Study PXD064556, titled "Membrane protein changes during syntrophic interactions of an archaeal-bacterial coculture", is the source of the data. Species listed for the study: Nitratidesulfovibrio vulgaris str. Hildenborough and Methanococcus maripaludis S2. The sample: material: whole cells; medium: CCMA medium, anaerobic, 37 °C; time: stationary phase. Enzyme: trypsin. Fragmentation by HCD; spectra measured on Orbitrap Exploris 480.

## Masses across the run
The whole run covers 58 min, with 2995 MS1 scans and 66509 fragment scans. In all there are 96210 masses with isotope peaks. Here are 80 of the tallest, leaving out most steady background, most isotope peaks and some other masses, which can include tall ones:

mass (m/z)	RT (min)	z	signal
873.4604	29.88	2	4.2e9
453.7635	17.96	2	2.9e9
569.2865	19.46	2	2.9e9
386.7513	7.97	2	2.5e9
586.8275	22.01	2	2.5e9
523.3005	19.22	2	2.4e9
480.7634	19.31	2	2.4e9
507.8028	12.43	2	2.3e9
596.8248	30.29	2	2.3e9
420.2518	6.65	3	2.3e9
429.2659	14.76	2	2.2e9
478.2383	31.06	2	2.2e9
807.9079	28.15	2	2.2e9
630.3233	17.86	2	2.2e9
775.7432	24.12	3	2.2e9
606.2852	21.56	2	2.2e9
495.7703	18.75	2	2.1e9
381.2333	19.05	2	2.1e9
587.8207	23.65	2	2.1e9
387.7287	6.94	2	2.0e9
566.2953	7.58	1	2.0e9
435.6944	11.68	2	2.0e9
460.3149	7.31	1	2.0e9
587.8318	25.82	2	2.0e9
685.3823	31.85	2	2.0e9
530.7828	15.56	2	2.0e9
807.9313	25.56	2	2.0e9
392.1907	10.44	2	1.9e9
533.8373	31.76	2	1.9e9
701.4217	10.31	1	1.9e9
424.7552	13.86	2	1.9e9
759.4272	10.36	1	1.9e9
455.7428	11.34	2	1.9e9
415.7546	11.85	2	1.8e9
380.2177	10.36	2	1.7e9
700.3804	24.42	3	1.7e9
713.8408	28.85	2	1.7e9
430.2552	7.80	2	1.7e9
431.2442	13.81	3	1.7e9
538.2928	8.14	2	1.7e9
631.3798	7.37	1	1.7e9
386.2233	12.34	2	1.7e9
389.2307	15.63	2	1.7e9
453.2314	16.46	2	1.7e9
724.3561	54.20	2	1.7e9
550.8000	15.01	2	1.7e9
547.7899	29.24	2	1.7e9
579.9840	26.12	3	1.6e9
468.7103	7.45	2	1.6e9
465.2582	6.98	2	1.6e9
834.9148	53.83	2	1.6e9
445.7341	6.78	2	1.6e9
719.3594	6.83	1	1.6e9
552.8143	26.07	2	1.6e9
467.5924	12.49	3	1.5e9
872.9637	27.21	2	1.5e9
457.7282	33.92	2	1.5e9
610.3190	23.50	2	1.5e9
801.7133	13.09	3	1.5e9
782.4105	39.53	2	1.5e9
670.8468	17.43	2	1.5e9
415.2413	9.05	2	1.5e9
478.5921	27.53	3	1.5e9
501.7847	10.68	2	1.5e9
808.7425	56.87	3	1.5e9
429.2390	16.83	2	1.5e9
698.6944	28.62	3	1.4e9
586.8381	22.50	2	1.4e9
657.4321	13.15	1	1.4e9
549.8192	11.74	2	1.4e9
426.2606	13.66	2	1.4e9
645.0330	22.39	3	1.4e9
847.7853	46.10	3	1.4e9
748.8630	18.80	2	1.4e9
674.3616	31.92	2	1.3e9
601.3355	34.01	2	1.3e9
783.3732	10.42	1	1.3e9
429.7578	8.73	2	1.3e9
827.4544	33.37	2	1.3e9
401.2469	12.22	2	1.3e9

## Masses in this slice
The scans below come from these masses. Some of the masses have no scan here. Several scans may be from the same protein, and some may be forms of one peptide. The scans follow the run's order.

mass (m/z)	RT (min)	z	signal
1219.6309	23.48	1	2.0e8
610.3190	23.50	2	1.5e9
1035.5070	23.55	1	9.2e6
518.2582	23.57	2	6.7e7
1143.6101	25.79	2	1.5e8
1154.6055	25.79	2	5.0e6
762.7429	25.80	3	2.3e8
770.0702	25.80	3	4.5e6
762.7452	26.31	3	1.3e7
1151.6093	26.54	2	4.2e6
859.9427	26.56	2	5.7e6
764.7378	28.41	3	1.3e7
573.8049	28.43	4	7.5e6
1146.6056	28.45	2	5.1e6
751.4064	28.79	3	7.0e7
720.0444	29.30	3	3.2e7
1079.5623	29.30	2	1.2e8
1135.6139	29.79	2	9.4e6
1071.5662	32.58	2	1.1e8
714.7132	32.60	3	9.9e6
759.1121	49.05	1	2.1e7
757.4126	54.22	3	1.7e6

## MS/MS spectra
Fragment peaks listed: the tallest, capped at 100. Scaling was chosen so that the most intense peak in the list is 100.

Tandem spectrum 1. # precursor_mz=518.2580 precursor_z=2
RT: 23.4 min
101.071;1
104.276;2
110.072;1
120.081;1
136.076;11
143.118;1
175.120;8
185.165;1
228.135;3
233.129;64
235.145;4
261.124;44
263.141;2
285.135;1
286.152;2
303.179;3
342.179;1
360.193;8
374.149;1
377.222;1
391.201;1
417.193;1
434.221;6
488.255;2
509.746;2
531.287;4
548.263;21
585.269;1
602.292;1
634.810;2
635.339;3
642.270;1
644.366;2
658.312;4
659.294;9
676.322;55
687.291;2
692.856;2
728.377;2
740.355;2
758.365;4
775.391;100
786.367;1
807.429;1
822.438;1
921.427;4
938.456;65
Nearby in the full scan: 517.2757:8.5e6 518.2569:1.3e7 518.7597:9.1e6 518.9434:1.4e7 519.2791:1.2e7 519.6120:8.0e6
Possible peptides:
1. PYVQNMQR - 99%
Protein: OmpA family protein (DVU_1422, Q72C62, Nitratidesulfovibrio vulgaris)
Identified fragments:
Q immonium: 101.071
Y immonium: 136.076
y1: 175.120
int(VQ): 228.135
a2: 233.129
int(YV-CO): 235.145
b2: 261.124
int(YV): 263.141
y2-NH3: 286.152
y2: 303.179
b3-H2O: 342.179
b3: 360.193
int(QNM): 374.149
int(YVQ): 391.201
y3-NH3: 417.193
y3: 434.221
b4: 488.255
parent-NH3 2+: 509.746
y4: 548.263
b5-NH3: 585.269
b5: 602.292
y5-NH3: 659.294
y5: 676.322
y6-NH3: 758.365
y6: 775.391
y7-NH3: 921.427
y7: 938.456

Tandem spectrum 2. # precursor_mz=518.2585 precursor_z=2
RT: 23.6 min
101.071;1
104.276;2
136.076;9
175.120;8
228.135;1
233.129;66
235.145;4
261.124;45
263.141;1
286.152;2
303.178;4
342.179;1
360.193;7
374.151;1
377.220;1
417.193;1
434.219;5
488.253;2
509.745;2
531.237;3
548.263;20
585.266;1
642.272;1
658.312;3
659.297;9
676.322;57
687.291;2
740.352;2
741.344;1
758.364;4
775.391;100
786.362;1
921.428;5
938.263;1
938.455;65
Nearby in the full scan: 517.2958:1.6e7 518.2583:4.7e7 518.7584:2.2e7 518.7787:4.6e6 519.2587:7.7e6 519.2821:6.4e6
The same precursor as scan 1 and at about the same time. Recurring here: that scan's b4, y1, y2, y3, y4, y5, y6 and y7.
Possible peptides:
1. PYVQNMQR - 99%
Protein: OmpA family protein (DVU_1422, Q72C62, Nitratidesulfovibrio vulgaris)
Identified fragments:
Q immonium: 101.071
Y immonium: 136.076
y1: 175.120
int(VQ): 228.135
a2: 233.129
int(YV-CO): 235.145
b2: 261.124
int(YV): 263.141
y2-NH3: 286.152
y2: 303.178
b3-H2O: 342.179
b3: 360.193
int(QNM): 374.151
y3-NH3: 417.193
y3: 434.219
b4: 488.253
parent-NH3 2+: 509.745
y4-NH3: 531.237
y4: 548.263
b5-NH3: 585.266
y5-NH3: 659.297
y5: 676.322
y6-NH3: 758.364
y6: 775.391
y7-NH3: 921.428
y7: 938.455

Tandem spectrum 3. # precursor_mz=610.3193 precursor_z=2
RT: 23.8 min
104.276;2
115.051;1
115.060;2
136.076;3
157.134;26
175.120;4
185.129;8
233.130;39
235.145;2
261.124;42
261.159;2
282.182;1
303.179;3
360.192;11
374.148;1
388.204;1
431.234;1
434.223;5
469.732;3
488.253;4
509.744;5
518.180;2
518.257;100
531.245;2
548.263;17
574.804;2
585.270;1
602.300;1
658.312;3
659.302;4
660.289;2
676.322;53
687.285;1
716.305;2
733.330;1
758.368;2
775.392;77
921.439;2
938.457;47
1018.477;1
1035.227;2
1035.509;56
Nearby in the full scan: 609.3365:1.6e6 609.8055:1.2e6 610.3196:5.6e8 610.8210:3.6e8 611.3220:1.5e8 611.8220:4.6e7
Against scan 2, this peptide measures about 184.12 Da heavier. Shared peaks include scan 2's y1, y2, y3, y4, y5, y6 and y7.
Possible peptides:
1. ALPYVQNMQR - 99%
Protein: OmpA family protein (DVU_1422, Q72C62, Nitratidesulfovibrio vulgaris)
Identified fragments:
Y immonium: 136.076
a2: 157.134
y1: 175.120
b2: 185.129
int(PY-CO): 233.130
int(PY): 261.124
b3: 282.182
y2: 303.179
int(PYV): 360.192
y6 2+: 388.204
y3: 434.223
y7 2+: 469.732
int(PYVQ): 488.253
y8-NH3 2+: 509.744
y8 2+: 518.257
y4: 548.263
y9 2+: 574.804
int(PYVQN): 602.300
y5-NH3: 659.302
y5: 676.322
y6-NH3: 758.368
y6: 775.392
y7-NH3: 921.439
y7: 938.457
y8-NH3: 1018.477
y8: 1035.509

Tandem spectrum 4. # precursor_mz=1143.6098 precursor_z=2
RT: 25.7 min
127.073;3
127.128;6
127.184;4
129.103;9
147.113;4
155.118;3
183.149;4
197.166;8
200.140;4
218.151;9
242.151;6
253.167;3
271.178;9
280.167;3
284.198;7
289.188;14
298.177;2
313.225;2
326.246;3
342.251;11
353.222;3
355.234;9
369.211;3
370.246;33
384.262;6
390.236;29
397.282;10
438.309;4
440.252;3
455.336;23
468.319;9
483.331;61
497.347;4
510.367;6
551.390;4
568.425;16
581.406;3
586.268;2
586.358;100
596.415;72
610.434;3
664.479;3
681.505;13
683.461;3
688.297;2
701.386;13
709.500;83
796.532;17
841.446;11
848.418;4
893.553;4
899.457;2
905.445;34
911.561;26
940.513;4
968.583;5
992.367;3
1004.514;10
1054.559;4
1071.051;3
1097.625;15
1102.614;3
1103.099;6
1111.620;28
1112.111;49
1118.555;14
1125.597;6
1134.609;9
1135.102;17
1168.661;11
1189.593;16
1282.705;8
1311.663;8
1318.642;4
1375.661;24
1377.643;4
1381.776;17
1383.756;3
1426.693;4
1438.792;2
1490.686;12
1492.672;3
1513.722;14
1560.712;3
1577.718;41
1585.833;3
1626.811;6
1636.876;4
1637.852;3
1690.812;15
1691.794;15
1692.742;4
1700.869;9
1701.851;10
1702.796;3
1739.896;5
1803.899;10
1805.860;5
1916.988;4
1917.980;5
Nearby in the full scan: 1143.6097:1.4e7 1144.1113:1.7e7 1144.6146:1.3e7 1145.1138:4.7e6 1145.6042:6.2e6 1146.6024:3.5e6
Possible peptides:
1. KAAVILISDGEANVGM(+15.99)DPVTAAK - 99%
Protein: OmpA family protein (DVU_1422, Q72C62, Nitratidesulfovibrio vulgaris)
Identified fragments:
y1-H2O: 129.103
y1: 147.113
b2: 200.140
y2: 218.151
int(AAV): 242.151
b3-H2O: 253.167
b3: 271.178
int(PVT-H2O): 280.167
int(AVI): 284.198
y3: 289.188
int(PVT): 298.177
int(VIL): 326.246
a4: 342.251
b4-NH3: 353.222
int(AAVI): 355.234
b4: 370.246
y4: 390.236
int(AVIL): 397.282
int(PVTAA): 440.252
a5: 455.336
b5: 483.331
a6: 568.425
y6: 586.358
b6: 596.415
a7: 681.505
y7: 701.386
b7: 709.500
b8: 796.532
y9-CH4SO: 841.446
y8: 848.418
b9-H2O: 893.553
b18 2+: 899.457
y9: 905.445
b9: 911.561
y10-CH4SO: 940.513
b10: 968.583
y10: 1004.514
y11-CH4SO: 1054.559
y22-NH3 2+: 1071.051
b11: 1097.625
y11: 1118.555
y12-CH4SO: 1125.597
parent-H2O 2+: 1134.609
parent-NH3 2+: 1135.102
b12: 1168.661
y12: 1189.593
b13: 1282.705
y14-CH4SO: 1311.663
y13: 1318.642
y14: 1375.661
b14: 1381.776
y15-CH4SO: 1426.693
b15: 1438.792
y15: 1490.686
y16-CH4SO: 1513.722
y16: 1577.718
b16: 1585.833
y17-CH4SO: 1626.811
y17: 1690.812
b17: 1700.869
y18-CH4SO: 1739.896
y18: 1803.899
y19: 1916.988
y19 isotope: 1917.980

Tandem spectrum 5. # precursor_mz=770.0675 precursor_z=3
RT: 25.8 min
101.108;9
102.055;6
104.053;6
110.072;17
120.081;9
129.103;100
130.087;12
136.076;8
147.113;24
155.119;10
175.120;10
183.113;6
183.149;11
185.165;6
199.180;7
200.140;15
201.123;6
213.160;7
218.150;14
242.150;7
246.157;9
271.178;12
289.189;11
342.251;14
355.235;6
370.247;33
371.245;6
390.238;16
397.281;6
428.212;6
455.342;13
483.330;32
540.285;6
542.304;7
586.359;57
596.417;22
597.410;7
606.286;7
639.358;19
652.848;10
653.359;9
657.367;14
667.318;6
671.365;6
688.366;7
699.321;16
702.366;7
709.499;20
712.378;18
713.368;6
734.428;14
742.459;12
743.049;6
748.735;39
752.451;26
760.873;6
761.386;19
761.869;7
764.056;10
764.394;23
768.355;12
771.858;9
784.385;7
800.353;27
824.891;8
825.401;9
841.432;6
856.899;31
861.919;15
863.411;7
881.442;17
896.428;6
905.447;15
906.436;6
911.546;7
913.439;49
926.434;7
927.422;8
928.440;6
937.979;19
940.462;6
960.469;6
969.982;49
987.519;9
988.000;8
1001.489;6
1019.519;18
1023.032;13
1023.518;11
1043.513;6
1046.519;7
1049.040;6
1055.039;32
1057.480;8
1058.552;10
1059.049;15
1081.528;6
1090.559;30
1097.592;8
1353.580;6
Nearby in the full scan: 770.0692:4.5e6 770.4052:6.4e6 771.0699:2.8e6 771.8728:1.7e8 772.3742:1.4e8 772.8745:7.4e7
Compared with scan 4, this peptide measures about 21.98 Da heavier. The peaks in common include scan 4's b7, b9, y1, y2, y3, y4, y6 and y9.
Possible peptides:
1. KAAVILISDGEANVGM(+15.99)DPVTAAK with a sodium ion in place of a proton (+21.982 Da); the site is not settled - 90%
Protein: OmpA family protein (DVU_1422, Q72C62, Nitratidesulfovibrio vulgaris)
Identified fragments:
a1: 101.108
M immonium: 104.053
y1-H2O: 129.103
y1-NH3: 130.087
y1: 147.113
b2-NH3: 183.113
int(VI-CO): 185.165
b2: 200.140
y2-NH3: 201.123
int(VI): 213.160
y2: 218.150
int(AAV): 242.150
b3: 271.178
y3: 289.189
a4: 342.251
int(AAVI): 355.235
b4: 370.247
y4: 390.238
int(AVIL): 397.281
b5: 483.330
y6: 586.359
b6: 596.417
b13 2+: 652.848
y14 2+: 699.321
b7: 709.499
parent-CH4SO 3+: 748.735
parent-H2O 3+: 764.056
parent-NH3 3+: 764.394
y16-CH4SO 2+: 768.355
y16 2+: 800.353
y17 2+: 856.899
b17 2+: 861.919
y18-CH4SO 2+: 881.442
y9: 905.447
b9: 911.546
y18 2+: 913.439
y19-CH4SO 2+: 937.979
y19 2+: 969.982
y20-CH4SO 2+: 987.519
b20-H2O 2+: 1001.489
y20 2+: 1019.519
y21-CH4SO 2+: 1023.032
y21-NH3 2+: 1046.519
y21 2+: 1055.039
y22-CH4SO 2+: 1058.552
y22-CH4SO 2+ isotope: 1059.049
y22 2+: 1090.559

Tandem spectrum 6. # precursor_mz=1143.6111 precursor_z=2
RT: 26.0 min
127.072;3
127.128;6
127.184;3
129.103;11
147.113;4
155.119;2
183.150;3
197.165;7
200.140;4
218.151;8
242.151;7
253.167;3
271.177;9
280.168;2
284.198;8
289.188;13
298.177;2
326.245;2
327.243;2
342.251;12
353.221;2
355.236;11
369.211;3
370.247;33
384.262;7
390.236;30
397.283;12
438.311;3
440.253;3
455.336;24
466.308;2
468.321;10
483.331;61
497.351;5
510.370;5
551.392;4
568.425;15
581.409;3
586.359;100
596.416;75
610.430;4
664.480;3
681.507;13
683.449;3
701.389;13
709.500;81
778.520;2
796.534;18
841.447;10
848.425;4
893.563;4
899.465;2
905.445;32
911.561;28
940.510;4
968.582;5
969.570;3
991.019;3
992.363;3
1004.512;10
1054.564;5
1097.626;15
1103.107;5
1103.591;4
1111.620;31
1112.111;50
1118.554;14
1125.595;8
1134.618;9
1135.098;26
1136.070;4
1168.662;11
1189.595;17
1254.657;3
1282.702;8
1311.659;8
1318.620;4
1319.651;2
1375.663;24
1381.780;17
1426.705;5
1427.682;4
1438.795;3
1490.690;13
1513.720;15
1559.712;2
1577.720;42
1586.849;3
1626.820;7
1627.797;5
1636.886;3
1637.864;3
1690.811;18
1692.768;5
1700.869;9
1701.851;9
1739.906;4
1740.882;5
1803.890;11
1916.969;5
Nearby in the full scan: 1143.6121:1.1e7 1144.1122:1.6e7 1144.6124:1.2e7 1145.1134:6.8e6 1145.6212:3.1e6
The same precursor as scan 4 and at about the same time. The peaks in common include scan 4's y11, y12, y14, y15, y16, y17, y18 and y19.
Possible peptides:
1. KAAVILISDGEANVGM(+15.99)DPVTAAK - 99%
Protein: OmpA family protein (DVU_1422, Q72C62, Nitratidesulfovibrio vulgaris)
Identified fragments:
y1-H2O: 129.103
y1: 147.113
b2: 200.140
y2: 218.151
int(AAV): 242.151
b3-H2O: 253.167
b3: 271.177
int(PVT-H2O): 280.168
int(AVI): 284.198
y3: 289.188
int(PVT): 298.177
int(VIL): 326.245
a4: 342.251
b4-NH3: 353.221
int(AAVI): 355.236
b4: 370.247
y4: 390.236
int(AVIL): 397.283
int(PVTAA): 440.253
a5: 455.336
b5-NH3: 466.308
b5: 483.331
y6: 586.359
b6: 596.416
a7: 681.507
y7: 701.389
b7: 709.500
b8-H2O: 778.520
b8: 796.534
y9-CH4SO: 841.447
y8: 848.425
b18 2+: 899.465
y9: 905.445
b9: 911.561
y10-CH4SO: 940.510
b10: 968.582
y10: 1004.512
y11-CH4SO: 1054.564
b11: 1097.626
y11: 1118.554
y12-CH4SO: 1125.595
parent-NH3 2+: 1135.098
b12: 1168.662
y12: 1189.595
b13: 1282.702
y14-CH4SO: 1311.659
y14: 1375.663
b14: 1381.780
b15: 1438.795
y15: 1490.690
y16-CH4SO: 1513.720
y16-H2O: 1559.712
y16: 1577.720
y17: 1690.811
b17: 1700.869
y18: 1803.890
y19: 1916.969

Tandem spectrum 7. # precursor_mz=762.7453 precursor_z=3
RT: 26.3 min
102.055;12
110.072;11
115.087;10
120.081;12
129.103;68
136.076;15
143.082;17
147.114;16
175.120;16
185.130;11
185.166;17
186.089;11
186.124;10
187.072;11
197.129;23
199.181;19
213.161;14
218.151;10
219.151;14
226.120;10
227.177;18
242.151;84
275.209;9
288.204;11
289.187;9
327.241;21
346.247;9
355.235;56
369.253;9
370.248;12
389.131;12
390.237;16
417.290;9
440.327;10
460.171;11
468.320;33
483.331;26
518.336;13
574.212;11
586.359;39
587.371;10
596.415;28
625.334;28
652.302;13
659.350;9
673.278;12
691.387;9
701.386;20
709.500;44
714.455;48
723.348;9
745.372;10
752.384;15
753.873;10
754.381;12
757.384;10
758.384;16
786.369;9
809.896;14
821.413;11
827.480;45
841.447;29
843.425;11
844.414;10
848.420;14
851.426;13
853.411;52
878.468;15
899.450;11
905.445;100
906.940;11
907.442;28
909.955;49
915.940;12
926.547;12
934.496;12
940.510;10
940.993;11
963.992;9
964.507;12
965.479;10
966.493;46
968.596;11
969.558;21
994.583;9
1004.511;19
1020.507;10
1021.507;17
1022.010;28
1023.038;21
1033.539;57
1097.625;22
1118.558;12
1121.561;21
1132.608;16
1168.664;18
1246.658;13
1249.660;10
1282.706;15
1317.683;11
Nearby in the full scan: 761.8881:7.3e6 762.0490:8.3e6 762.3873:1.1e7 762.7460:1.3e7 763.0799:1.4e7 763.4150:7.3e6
The same neutral mass and time as scan 4, whose y3, y4, y6, y7, y8, y9, y10 and y11 are here too. So this is probably the same peptide, though this scan can't settle it alone.
Possible peptides: unknown

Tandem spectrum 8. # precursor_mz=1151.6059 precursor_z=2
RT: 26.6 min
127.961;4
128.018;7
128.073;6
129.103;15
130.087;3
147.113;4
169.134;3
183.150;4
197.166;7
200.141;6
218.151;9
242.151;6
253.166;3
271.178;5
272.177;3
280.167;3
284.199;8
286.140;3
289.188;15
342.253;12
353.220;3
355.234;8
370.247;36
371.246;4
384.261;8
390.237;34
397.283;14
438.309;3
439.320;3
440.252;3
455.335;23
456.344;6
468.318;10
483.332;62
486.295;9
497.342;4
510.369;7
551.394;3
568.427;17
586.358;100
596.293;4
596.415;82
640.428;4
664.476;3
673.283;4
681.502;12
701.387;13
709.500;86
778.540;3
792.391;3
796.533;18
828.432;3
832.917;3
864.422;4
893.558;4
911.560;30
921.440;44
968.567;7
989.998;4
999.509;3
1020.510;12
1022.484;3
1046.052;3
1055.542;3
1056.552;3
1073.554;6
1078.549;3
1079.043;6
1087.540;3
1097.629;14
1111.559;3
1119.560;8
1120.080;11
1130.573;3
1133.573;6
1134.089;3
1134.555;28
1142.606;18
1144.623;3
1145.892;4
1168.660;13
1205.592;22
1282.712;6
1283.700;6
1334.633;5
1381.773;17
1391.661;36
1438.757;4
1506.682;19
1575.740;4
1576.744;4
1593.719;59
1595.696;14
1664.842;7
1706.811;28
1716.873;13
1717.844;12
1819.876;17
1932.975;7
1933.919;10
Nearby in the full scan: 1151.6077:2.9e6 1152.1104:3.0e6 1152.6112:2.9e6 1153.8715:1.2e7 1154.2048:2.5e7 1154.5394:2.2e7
Relative to scan 6, this peptide measures about 15.99 Da heavier. Shared peaks include scan 6's b13, b14, y1, y2, y3, y4, y6 and y7. Moved by the same mass: scan 6's b17 to 1716.873, y8 to 864.422, y9 to 921.440, y10 to 1020.510, y11 to 1134.555.
Possible peptides:
1. KAAVILISDGEANVGM(+31.99)DPVTAAK - 90%
Protein: OmpA family protein (DVU_1422, Q72C62, Nitratidesulfovibrio vulgaris)
Identified fragments:
y1-H2O: 129.103
y1-NH3: 130.087
y1: 147.113
b2: 200.141
y2: 218.151
int(AAV): 242.151
b3-H2O: 253.166
b3: 271.178
int(AVI): 284.199
y3: 289.188
a4: 342.253
b4-NH3: 353.220
int(AAVI): 355.234
b4: 370.247
y4: 390.237
int(AVIL): 397.283
int(PVTAA): 440.252
a5: 455.335
b5: 483.332
y6: 586.358
b6: 596.415
a7: 681.502
y7: 701.387
b7: 709.500
b8: 796.533
y8: 864.422
b9-H2O: 893.558
b9: 911.560
y9: 921.440
y10: 1020.510
b22 2+: 1078.549
y22-NH3 2+: 1079.043
b11: 1097.629
y11: 1134.555
parent-H2O 2+: 1142.606
b12: 1168.660
y12: 1205.592
b13: 1282.712
y13: 1334.633
b14: 1381.773
y14: 1391.661
y15: 1506.682
y16: 1593.719
y17: 1706.811
b17: 1716.873
y18: 1819.876
y19: 1932.975

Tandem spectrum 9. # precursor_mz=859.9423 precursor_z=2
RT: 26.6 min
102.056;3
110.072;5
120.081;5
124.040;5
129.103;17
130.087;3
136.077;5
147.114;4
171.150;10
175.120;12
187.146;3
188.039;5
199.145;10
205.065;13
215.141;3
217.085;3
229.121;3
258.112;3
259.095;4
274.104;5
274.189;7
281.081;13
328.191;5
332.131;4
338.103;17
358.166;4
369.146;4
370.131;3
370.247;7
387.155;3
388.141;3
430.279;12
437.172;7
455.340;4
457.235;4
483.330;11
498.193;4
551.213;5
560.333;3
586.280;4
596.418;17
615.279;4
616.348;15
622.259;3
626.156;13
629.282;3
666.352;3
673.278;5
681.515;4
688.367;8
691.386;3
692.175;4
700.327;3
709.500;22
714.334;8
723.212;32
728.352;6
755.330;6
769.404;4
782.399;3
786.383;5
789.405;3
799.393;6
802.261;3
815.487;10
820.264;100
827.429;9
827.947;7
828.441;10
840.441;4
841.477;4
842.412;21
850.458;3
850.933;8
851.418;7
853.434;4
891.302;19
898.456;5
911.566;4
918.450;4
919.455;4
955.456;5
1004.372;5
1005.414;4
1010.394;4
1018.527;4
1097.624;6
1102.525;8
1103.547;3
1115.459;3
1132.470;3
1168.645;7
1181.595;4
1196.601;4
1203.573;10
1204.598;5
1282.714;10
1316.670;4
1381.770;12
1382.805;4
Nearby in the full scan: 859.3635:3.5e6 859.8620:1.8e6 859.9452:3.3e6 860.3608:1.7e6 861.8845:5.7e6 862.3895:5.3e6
Against scan 4, this peptide measures about 567.33 Da lighter. Recurring here: that scan's b5, b6, b7, b9, b11, b12, b13 and b14. Shifted by that mass: that scan's y8 to 281.081 (y2 here), y9 to 338.103 (y3 here), y10 to 437.172 (y4 here), y11 to 551.213 (y5 here), y12 to 622.259 (y6 here).
Possible peptides:
1. KAAVILISDGEANVGM(+15.99)D - 99%
Protein: OmpA family protein (DVU_1422, Q72C62, Nitratidesulfovibrio vulgaris)
Identified fragments:
E immonium: 102.056
y2-CH4SO: 217.085
int(GEA): 258.112
y3-CH4SO: 274.104
y2: 281.081
y3: 338.103
b4: 370.247
y4: 437.172
b5: 483.330
y5: 551.213
b6: 596.418
y6: 622.259
b14 2+: 691.386
b7: 709.500
parent-H2O 2+: 850.933
parent-NH3 2+: 851.418
b9: 911.566
b11: 1097.624
b12: 1168.645
b13: 1282.714
b14: 1381.770

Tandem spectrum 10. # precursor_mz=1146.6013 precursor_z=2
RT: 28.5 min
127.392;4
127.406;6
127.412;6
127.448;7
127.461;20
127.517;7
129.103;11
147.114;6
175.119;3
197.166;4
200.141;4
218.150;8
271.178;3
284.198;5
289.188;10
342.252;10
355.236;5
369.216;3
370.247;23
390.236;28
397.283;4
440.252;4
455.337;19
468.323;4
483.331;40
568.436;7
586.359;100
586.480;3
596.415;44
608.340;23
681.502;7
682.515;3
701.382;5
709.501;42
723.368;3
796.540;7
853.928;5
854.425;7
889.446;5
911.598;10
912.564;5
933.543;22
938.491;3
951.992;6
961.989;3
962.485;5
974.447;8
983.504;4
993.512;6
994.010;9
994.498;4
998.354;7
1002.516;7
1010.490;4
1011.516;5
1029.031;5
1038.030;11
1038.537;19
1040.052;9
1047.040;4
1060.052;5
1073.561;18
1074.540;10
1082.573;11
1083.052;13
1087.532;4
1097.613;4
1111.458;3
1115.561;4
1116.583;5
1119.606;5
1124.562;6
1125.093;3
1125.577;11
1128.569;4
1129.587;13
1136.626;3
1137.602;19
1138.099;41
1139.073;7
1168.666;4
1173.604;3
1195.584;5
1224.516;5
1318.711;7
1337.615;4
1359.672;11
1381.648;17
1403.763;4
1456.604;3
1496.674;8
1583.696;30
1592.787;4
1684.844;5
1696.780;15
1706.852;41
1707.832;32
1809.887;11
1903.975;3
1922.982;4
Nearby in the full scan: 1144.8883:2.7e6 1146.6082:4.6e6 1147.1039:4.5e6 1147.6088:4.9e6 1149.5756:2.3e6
Relative to scan 5, this peptide measures about 15.99 Da lighter. Shared peaks include that scan's b5, b6, b7, y1, y2, y3, y4 and y6. Shifted by that mass, divided by the ion's charge: that scan's b17 2+ to 853.928, y9 to 889.446, y19 2+ to 961.989, y20 2+ to 1011.516, y21 2+ to 1047.040.
Possible peptides:
1. KAAVILISDGEANVGMDPVTAAK plus a sodium ion in place of a proton (+21.982 Da), site not determined - 90%
Protein: OmpA family protein (DVU_1422, Q72C62, Nitratidesulfovibrio vulgaris)
Identified fragments:
y1-H2O: 129.103
y1: 147.114
b2: 200.141
y2: 218.150
b3: 271.178
int(AVI): 284.198
y3: 289.188
a4: 342.252
int(AAVI): 355.236
int(PVTA): 369.216
b4: 370.247
y4: 390.236
int(AVIL): 397.283
int(PVTAA): 440.252
a5: 455.337
b5: 483.331
y6: 586.359
b6: 596.415
a7: 681.502
y7: 701.382
b7: 709.501
b8: 796.540
b17 2+: 853.928
b17 2+ isotope: 854.425
y9: 889.446
b9: 933.543
b19 2+: 951.992
y19 2+: 961.989
y19 2+ isotope: 962.485
b20-H2O 2+: 993.512
b20-NH3 2+: 994.010
b20 2+: 1002.516
y20 2+: 1011.516
b21-H2O 2+: 1029.031
b21 2+: 1038.030
y21-NH3 2+: 1038.537
y21 2+: 1047.040
b22 2+: 1073.561
b11: 1119.606
parent-H2O 2+: 1137.602
parent-NH3 2+: 1138.099
y12: 1173.604
y14: 1359.672
b14: 1403.763
y15: 1496.674
y16: 1583.696
y17: 1696.780
b17: 1706.852
y18: 1809.887
y19: 1922.982

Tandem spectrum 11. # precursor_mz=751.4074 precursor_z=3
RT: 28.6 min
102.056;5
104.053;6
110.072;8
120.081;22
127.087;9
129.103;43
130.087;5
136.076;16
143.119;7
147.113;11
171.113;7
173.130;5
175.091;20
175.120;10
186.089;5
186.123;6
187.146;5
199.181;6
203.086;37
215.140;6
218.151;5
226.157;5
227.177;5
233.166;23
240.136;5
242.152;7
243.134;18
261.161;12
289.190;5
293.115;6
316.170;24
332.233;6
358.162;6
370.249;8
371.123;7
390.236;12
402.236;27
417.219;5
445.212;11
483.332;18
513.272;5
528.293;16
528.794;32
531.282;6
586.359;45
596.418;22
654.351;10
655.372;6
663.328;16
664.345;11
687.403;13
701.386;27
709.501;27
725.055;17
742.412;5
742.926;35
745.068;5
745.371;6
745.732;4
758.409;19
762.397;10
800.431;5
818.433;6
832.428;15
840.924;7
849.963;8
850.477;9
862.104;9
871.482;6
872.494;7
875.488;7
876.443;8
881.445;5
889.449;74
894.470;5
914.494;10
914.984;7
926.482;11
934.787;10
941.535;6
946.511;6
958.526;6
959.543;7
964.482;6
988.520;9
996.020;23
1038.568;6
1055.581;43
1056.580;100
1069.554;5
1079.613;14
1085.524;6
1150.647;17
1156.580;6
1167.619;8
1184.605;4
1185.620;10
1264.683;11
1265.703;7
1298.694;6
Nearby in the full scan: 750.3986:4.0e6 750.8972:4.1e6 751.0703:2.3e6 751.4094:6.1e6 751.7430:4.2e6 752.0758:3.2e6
Possible peptides:
1. KAAVILIS(-18.01)DGEANVGMDPVTAAK - 40%
2. KAAVILISD(-18.01)GEANVGMDPVTAAK - 30%
3. KAAVILISDGE(-18.01)ANVGMDPVTAAK - 20%
These differ only in where the modification sits.
Protein: OmpA family protein (DVU_1422, Q72C62, Nitratidesulfovibrio vulgaris)
Identified fragments (first sequence):
E immonium: 102.056
M immonium: 104.053
b3-H2O 2+: 127.087
y1-H2O: 129.103
y1-NH3: 130.087
y1: 147.113
y2: 218.151
b5-H2O 2+: 233.166
int(AAV): 242.152
y3: 289.190
b4: 370.249
int(S(-18.01)DGE): 371.123
y4: 390.236
b5: 483.332
y6: 586.359
b6: 596.418
y7: 701.386
b7: 709.501
parent-NH3 3+: 745.732
y8: 832.428
y18-H2O 2+: 876.443
y9: 889.449
y10: 988.520
b11: 1079.613
b12: 1150.647
y12-NH3: 1156.580

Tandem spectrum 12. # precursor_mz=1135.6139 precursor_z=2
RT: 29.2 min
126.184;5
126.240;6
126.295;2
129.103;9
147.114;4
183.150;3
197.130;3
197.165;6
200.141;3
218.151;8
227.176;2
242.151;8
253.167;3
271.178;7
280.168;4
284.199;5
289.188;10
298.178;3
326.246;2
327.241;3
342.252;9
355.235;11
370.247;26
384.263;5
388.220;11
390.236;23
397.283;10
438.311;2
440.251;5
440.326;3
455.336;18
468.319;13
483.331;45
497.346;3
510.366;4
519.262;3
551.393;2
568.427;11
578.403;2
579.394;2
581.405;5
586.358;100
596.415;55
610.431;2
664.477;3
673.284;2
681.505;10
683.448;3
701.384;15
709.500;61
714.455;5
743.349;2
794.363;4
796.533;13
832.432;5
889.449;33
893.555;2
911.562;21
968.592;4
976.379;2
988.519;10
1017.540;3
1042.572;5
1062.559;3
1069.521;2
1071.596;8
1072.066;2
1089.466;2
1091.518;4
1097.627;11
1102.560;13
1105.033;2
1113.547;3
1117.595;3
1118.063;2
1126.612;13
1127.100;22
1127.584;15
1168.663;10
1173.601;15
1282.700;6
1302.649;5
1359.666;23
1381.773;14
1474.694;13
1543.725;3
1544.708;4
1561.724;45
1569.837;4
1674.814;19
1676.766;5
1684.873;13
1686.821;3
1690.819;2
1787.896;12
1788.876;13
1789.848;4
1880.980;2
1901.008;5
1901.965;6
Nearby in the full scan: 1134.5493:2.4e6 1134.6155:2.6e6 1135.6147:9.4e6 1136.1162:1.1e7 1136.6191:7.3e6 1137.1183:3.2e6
Relative to scan 4, this peptide measures about 15.99 Da lighter. The peaks in common include scan 4's b13, b14, y1, y2, y3, y4, y6 and y7. Shifted by that mass: that scan's b16 to 1569.837, b17 to 1684.873, y8 to 832.432, y9 to 889.449, y10 to 988.519.
Possible peptides:
1. KAAVILISDGEANVGMDPVTAAK - 99%
Protein: OmpA family protein (DVU_1422, Q72C62, Nitratidesulfovibrio vulgaris)
Identified fragments:
y1-H2O: 129.103
y1: 147.114
int(PV): 197.130
b2: 200.141
y2: 218.151
int(IL): 227.176
int(AAV): 242.151
b3-H2O: 253.167
b3: 271.178
int(PVT-H2O): 280.168
int(AVI): 284.199
y3: 289.188
int(PVT): 298.178
int(VIL): 326.246
a4: 342.252
int(AAVI): 355.235
b4: 370.247
y4: 390.236
int(AVIL): 397.283
int(PVTAA): 440.251
a5: 455.336
b5: 483.331
b6-H2O: 578.403
b6-NH3: 579.394
y6: 586.358
b6: 596.415
a7: 681.505
y7: 701.384
b7: 709.500
b8: 796.533
y8: 832.432
y9: 889.449
b9-H2O: 893.555
b9: 911.562
b10: 968.592
y10: 988.519
b22 2+: 1062.559
b11: 1097.627
y11: 1102.560
parent-H2O 2+: 1126.612
parent-NH3 2+: 1127.100
b12: 1168.663
y12: 1173.601
b13: 1282.700
y13: 1302.649
y14: 1359.666
b14: 1381.773
y15: 1474.694
y16-H2O: 1543.725
y16-NH3: 1544.708
y16: 1561.724
b16: 1569.837
y17: 1674.814
b17: 1684.873
y18: 1787.896
b19: 1880.980

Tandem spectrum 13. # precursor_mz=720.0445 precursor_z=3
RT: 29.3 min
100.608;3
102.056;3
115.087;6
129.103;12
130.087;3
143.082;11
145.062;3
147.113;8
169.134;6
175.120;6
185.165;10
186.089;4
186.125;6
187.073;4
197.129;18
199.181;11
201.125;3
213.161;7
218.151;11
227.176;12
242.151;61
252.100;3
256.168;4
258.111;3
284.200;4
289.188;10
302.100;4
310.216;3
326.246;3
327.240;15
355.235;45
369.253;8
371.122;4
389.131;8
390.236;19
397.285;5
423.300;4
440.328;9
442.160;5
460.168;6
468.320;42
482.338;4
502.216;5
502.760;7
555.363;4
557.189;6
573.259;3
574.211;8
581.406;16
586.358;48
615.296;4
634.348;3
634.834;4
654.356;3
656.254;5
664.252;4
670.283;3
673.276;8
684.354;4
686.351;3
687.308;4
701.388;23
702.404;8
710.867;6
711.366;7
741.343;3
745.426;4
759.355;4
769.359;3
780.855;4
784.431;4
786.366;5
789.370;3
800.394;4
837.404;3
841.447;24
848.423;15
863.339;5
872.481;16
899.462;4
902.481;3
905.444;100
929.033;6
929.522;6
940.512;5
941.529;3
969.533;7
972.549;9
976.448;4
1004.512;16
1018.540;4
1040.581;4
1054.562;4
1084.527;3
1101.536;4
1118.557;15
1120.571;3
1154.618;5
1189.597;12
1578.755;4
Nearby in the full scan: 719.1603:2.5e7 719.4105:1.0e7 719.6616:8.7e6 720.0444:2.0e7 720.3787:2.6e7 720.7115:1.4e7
Compared with scan 4, this peptide measures about 128.09 Da lighter. Recurring here: scan 4's y4, y6, y7, y8, y9, y10, y11 and y12. Shifted by that mass: that scan's b3 to 143.082 (b2 here), b4 to 242.151 (b3 here), b5 to 355.235 (b4 here), b6 to 468.320 (b5 here), b7 to 581.406 (b6 here).
Possible peptides:
1. AAVILISDGEANVGM(+15.99)DPVTAAK - 99%
Protein: OmpA family protein (DVU_1422, Q72C62, Nitratidesulfovibrio vulgaris)
Identified fragments:
E immonium: 102.056
a2: 115.087
y1-H2O: 129.103
y1-NH3: 130.087
b2: 143.082
y1: 147.113
int(PV-CO): 169.134
int(VI-CO): 185.165
int(AN): 186.089
int(GE): 187.073
int(PV): 197.129
int(IL-CO): 199.181
y2-NH3: 201.125
int(VI): 213.161
y2: 218.151
int(IL): 227.176
b3: 242.151
int(GEA): 258.111
int(AVI): 284.200
y3: 289.188
int(DGE): 302.100
int(VIL): 326.246
a4: 327.240
b4: 355.235
int(SDGE): 389.131
y4: 390.236
int(AVIL): 397.285
a5: 440.328
b5: 468.320
y10 2+: 502.760
b6: 581.406
y6: 586.358
y7-NH3: 684.354
y7: 701.388
y16-NH3 2+: 780.855
y16 2+: 789.370
y9-CH4SO: 841.447
y8: 848.423
y9: 905.444
y10-CH4SO: 940.512
a10: 941.529
b10: 969.533
y10: 1004.512
y11-CH4SO: 1054.562
y11-NH3: 1101.536
y11: 1118.557
b12: 1154.618
y12: 1189.597

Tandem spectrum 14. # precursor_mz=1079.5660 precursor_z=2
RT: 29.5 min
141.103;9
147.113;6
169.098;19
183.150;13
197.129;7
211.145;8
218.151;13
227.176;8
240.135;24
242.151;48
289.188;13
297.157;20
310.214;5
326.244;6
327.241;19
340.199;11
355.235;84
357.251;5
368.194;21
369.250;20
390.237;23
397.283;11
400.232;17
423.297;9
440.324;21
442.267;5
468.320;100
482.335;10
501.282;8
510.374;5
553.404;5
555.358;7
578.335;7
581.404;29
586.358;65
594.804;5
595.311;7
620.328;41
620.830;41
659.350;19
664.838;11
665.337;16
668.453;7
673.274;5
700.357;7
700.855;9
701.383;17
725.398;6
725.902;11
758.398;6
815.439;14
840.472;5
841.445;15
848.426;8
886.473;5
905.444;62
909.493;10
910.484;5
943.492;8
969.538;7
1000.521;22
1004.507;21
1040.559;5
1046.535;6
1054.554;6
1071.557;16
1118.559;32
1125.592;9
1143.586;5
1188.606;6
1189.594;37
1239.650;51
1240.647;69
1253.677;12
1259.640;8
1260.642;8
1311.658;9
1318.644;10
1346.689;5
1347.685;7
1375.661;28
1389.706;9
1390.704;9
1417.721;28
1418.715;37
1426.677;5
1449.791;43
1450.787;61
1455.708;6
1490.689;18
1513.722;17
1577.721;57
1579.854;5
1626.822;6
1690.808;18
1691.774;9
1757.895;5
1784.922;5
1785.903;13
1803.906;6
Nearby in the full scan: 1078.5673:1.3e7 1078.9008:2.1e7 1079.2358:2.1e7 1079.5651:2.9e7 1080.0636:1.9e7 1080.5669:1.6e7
The same neutral mass as scan 13, at another charge and at about the same time. Recurring here: that scan's y4, y6, y7, y8, y9, y10, y11 and y12.
Possible peptides:
1. AAVILISDGEANVGM(+15.99)DPVTAAK - 99%
Protein: OmpA family protein (DVU_1422, Q72C62, Nitratidesulfovibrio vulgaris)
Identified fragments:
y1: 147.113
int(PV): 197.129
y2: 218.151
int(IL): 227.176
b3: 242.151
y3: 289.188
int(VIL): 326.244
a4: 327.241
b4: 355.235
y4: 390.237
int(AVIL): 397.283
a5: 440.324
b5: 468.320
b6: 581.404
y6: 586.358
y7: 701.383
y9-CH4SO: 841.445
y8: 848.426
y9: 905.444
b10: 969.538
y10: 1004.507
b11: 1040.559
y11-CH4SO: 1054.554
y11: 1118.559
y12-CH4SO: 1125.592
y12: 1189.594
b13: 1253.677
y14-CH4SO: 1311.658
y13: 1318.644
y14: 1375.661
y15: 1490.689
y16-CH4SO: 1513.722
y16: 1577.721
y17: 1690.808
y18: 1803.906
Probable co-eluting peptide: LAGDLGSRFEAAASAPAAGAPLPAAGGAGVSATPRQ/3 at m/z 1078.57, with y3 400.232, y4 501.282, y6 659.350, y8 815.439, y9 886.473, y11 1000.521, b10 1046.535, y12 1071.557, b12 1188.606, y14 1239.650, b13 1259.640, b15 1417.721, y16 1449.791

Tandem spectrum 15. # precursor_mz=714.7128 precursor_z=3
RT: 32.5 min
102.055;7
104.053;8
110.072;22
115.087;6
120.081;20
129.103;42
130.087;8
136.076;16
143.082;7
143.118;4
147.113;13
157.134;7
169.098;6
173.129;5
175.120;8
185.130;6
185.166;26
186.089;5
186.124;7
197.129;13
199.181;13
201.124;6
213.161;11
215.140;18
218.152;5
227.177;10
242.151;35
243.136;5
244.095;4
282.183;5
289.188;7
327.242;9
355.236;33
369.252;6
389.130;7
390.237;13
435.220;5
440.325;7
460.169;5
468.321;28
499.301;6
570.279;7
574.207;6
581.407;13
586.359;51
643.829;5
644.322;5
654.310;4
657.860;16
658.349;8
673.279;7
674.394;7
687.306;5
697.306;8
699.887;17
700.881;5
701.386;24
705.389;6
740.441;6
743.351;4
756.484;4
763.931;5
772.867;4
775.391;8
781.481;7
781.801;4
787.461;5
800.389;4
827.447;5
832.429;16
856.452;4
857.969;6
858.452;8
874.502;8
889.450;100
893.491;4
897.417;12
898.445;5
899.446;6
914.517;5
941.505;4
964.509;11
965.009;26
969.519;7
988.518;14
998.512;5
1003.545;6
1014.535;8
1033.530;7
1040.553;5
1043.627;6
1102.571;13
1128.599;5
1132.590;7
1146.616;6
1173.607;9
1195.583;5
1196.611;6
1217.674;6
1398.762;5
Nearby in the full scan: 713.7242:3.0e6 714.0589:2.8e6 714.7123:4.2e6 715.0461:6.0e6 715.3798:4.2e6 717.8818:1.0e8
Against scan 13, this peptide measures about 16.00 Da lighter. Recurring here: that scan's b5, b6, y1, y2, y3, y4, y6 and y7. Shifted by that mass: scan 13's y8 to 832.429, y9 to 889.450, y10 to 988.518, y11 to 1102.571, y12 to 1173.607.
Possible peptides:
1. AAVILISDGEANVGMDPVTAAK - 99%
Protein: OmpA family protein (DVU_1422, Q72C62, Nitratidesulfovibrio vulgaris)
Identified fragments:
E immonium: 102.055
M immonium: 104.053
a2: 115.087
y1-H2O: 129.103
y1-NH3: 130.087
b2: 143.082
y1: 147.113
y2-NH3: 201.124
y2: 218.152
b3: 242.151
y3: 289.188
a4: 327.242
b4: 355.236
int(SDGE): 389.130
y4: 390.237
a5: 440.325
b5: 468.321
b6: 581.407
y6: 586.359
y7: 701.386
y8: 832.429
y9: 889.450
y10: 988.518
y11: 1102.571
y12: 1173.607

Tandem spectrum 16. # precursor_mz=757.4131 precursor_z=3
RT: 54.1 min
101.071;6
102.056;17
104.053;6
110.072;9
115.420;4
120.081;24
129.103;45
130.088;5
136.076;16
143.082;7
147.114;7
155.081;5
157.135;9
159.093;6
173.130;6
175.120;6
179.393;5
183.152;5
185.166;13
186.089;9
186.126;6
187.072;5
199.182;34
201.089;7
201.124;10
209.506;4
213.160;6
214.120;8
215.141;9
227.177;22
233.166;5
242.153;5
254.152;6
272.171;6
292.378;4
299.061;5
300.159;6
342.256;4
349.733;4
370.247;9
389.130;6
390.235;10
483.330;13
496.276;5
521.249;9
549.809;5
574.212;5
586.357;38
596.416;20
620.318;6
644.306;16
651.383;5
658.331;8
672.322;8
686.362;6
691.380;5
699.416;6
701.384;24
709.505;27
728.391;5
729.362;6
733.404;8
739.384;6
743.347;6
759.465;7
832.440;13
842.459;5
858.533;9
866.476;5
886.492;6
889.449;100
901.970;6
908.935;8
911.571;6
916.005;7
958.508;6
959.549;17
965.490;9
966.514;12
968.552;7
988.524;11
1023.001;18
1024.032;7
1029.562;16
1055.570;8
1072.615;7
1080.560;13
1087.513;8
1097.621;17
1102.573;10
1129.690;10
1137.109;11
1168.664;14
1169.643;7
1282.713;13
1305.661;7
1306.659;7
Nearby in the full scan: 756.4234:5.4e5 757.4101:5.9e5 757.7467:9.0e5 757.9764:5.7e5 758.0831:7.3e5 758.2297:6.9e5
The same neutral mass as scan 12, in a different charge state, but 25 min later. Recurring here: scan 12's y1, y4, y6, y7, y8, y9, y10 and y11.
Possible peptides:
1. KAAVILISDGEANVGMDPVTAAK - 99%
Protein: OmpA family protein (DVU_1422, Q72C62, Nitratidesulfovibrio vulgaris)
Identified fragments:
E immonium: 102.056
M immonium: 104.053
y1-H2O: 129.103
y1-NH3: 130.088
y1: 147.114
y2-NH3: 201.124
b5-H2O 2+: 233.166
int(AAV): 242.153
b3-NH3: 254.152
b4: 370.247
int(SDGE): 389.130
y4: 390.235
b5: 483.330
y6: 586.357
b6: 596.416
b14 2+: 691.380
y7: 701.384
b7: 709.505
y8: 832.440
y9: 889.449
b9: 911.571
y10: 988.524
b11: 1097.621
y11: 1102.573
b12: 1168.664
b13: 1282.713

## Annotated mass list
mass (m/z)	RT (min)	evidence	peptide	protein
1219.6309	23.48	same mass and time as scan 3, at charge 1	ALPYVQNMQR	OmpA family protein (Q72C62)
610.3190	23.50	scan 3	ALPYVQNMQR	OmpA family protein (Q72C62)
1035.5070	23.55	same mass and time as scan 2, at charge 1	PYVQNMQR	OmpA family protein (Q72C62)
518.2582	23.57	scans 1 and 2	PYVQNMQR	OmpA family protein (Q72C62)
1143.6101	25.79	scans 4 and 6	KAAVILISDGEANVGM(+15.99)DPVTAAK	OmpA family protein (Q72C62)
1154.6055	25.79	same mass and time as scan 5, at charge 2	KAAVILISDGEANVGM(+15.99)DPVTAAK plus a sodium ion in place of a proton (+21.982 Da), site not determined	OmpA family protein (Q72C62)
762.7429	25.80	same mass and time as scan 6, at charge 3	KAAVILISDGEANVGM(+15.99)DPVTAAK	OmpA family protein (Q72C62)
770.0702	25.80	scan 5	KAAVILISDGEANVGM(+15.99)DPVTAAK, carrying a sodium ion in place of a proton (+21.982 Da) at an undetermined site	OmpA family protein (Q72C62)
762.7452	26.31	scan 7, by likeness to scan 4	KAAVILISDGEANVGM(+15.99)DPVTAAK	OmpA family protein (Q72C62)
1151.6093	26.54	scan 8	KAAVILISDGEANVGM(+31.99)DPVTAAK	OmpA family protein (Q72C62)
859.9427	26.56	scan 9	KAAVILISDGEANVGM(+15.99)D	OmpA family protein (Q72C62)
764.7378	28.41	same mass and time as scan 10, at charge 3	KAAVILISDGEANVGMDPVTAAK and a sodium ion in place of a proton (+21.982 Da), position not fixed by the fragments	OmpA family protein (Q72C62)
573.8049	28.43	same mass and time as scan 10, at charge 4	KAAVILISDGEANVGMDPVTAAK with a sodium ion in place of a proton (+21.982 Da); the site is not settled	OmpA family protein (Q72C62)
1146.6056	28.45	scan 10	KAAVILISDGEANVGMDPVTAAK with a sodium ion in place of a proton (+21.982 Da); the site is not settled	OmpA family protein (Q72C62)
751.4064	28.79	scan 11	KAAVILIS(-18.01)DGEANVGMDPVTAAK (site uncertain)	OmpA family protein (Q72C62)
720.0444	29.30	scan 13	AAVILISDGEANVGM(+15.99)DPVTAAK	OmpA family protein (Q72C62)
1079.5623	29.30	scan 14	AAVILISDGEANVGM(+15.99)DPVTAAK	OmpA family protein (Q72C62)
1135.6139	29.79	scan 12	KAAVILISDGEANVGMDPVTAAK	OmpA family protein (Q72C62)
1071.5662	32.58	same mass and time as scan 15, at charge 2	AAVILISDGEANVGMDPVTAAK	OmpA family protein (Q72C62)
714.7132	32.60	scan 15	AAVILISDGEANVGMDPVTAAK	OmpA family protein (Q72C62)
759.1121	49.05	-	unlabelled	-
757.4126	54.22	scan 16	KAAVILISDGEANVGMDPVTAAK	OmpA family protein (Q72C62)

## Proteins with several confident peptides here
- Scans 1, 2, 3, 4, 5, 6, 8, 9, 10, 11, 12, 13, 14, 15 and 16: 5 peptides of OmpA family protein (DVU_1422, Q72C62, Nitratidesulfovibrio vulgaris). These scans cover residues 142-174 of its 357 residues.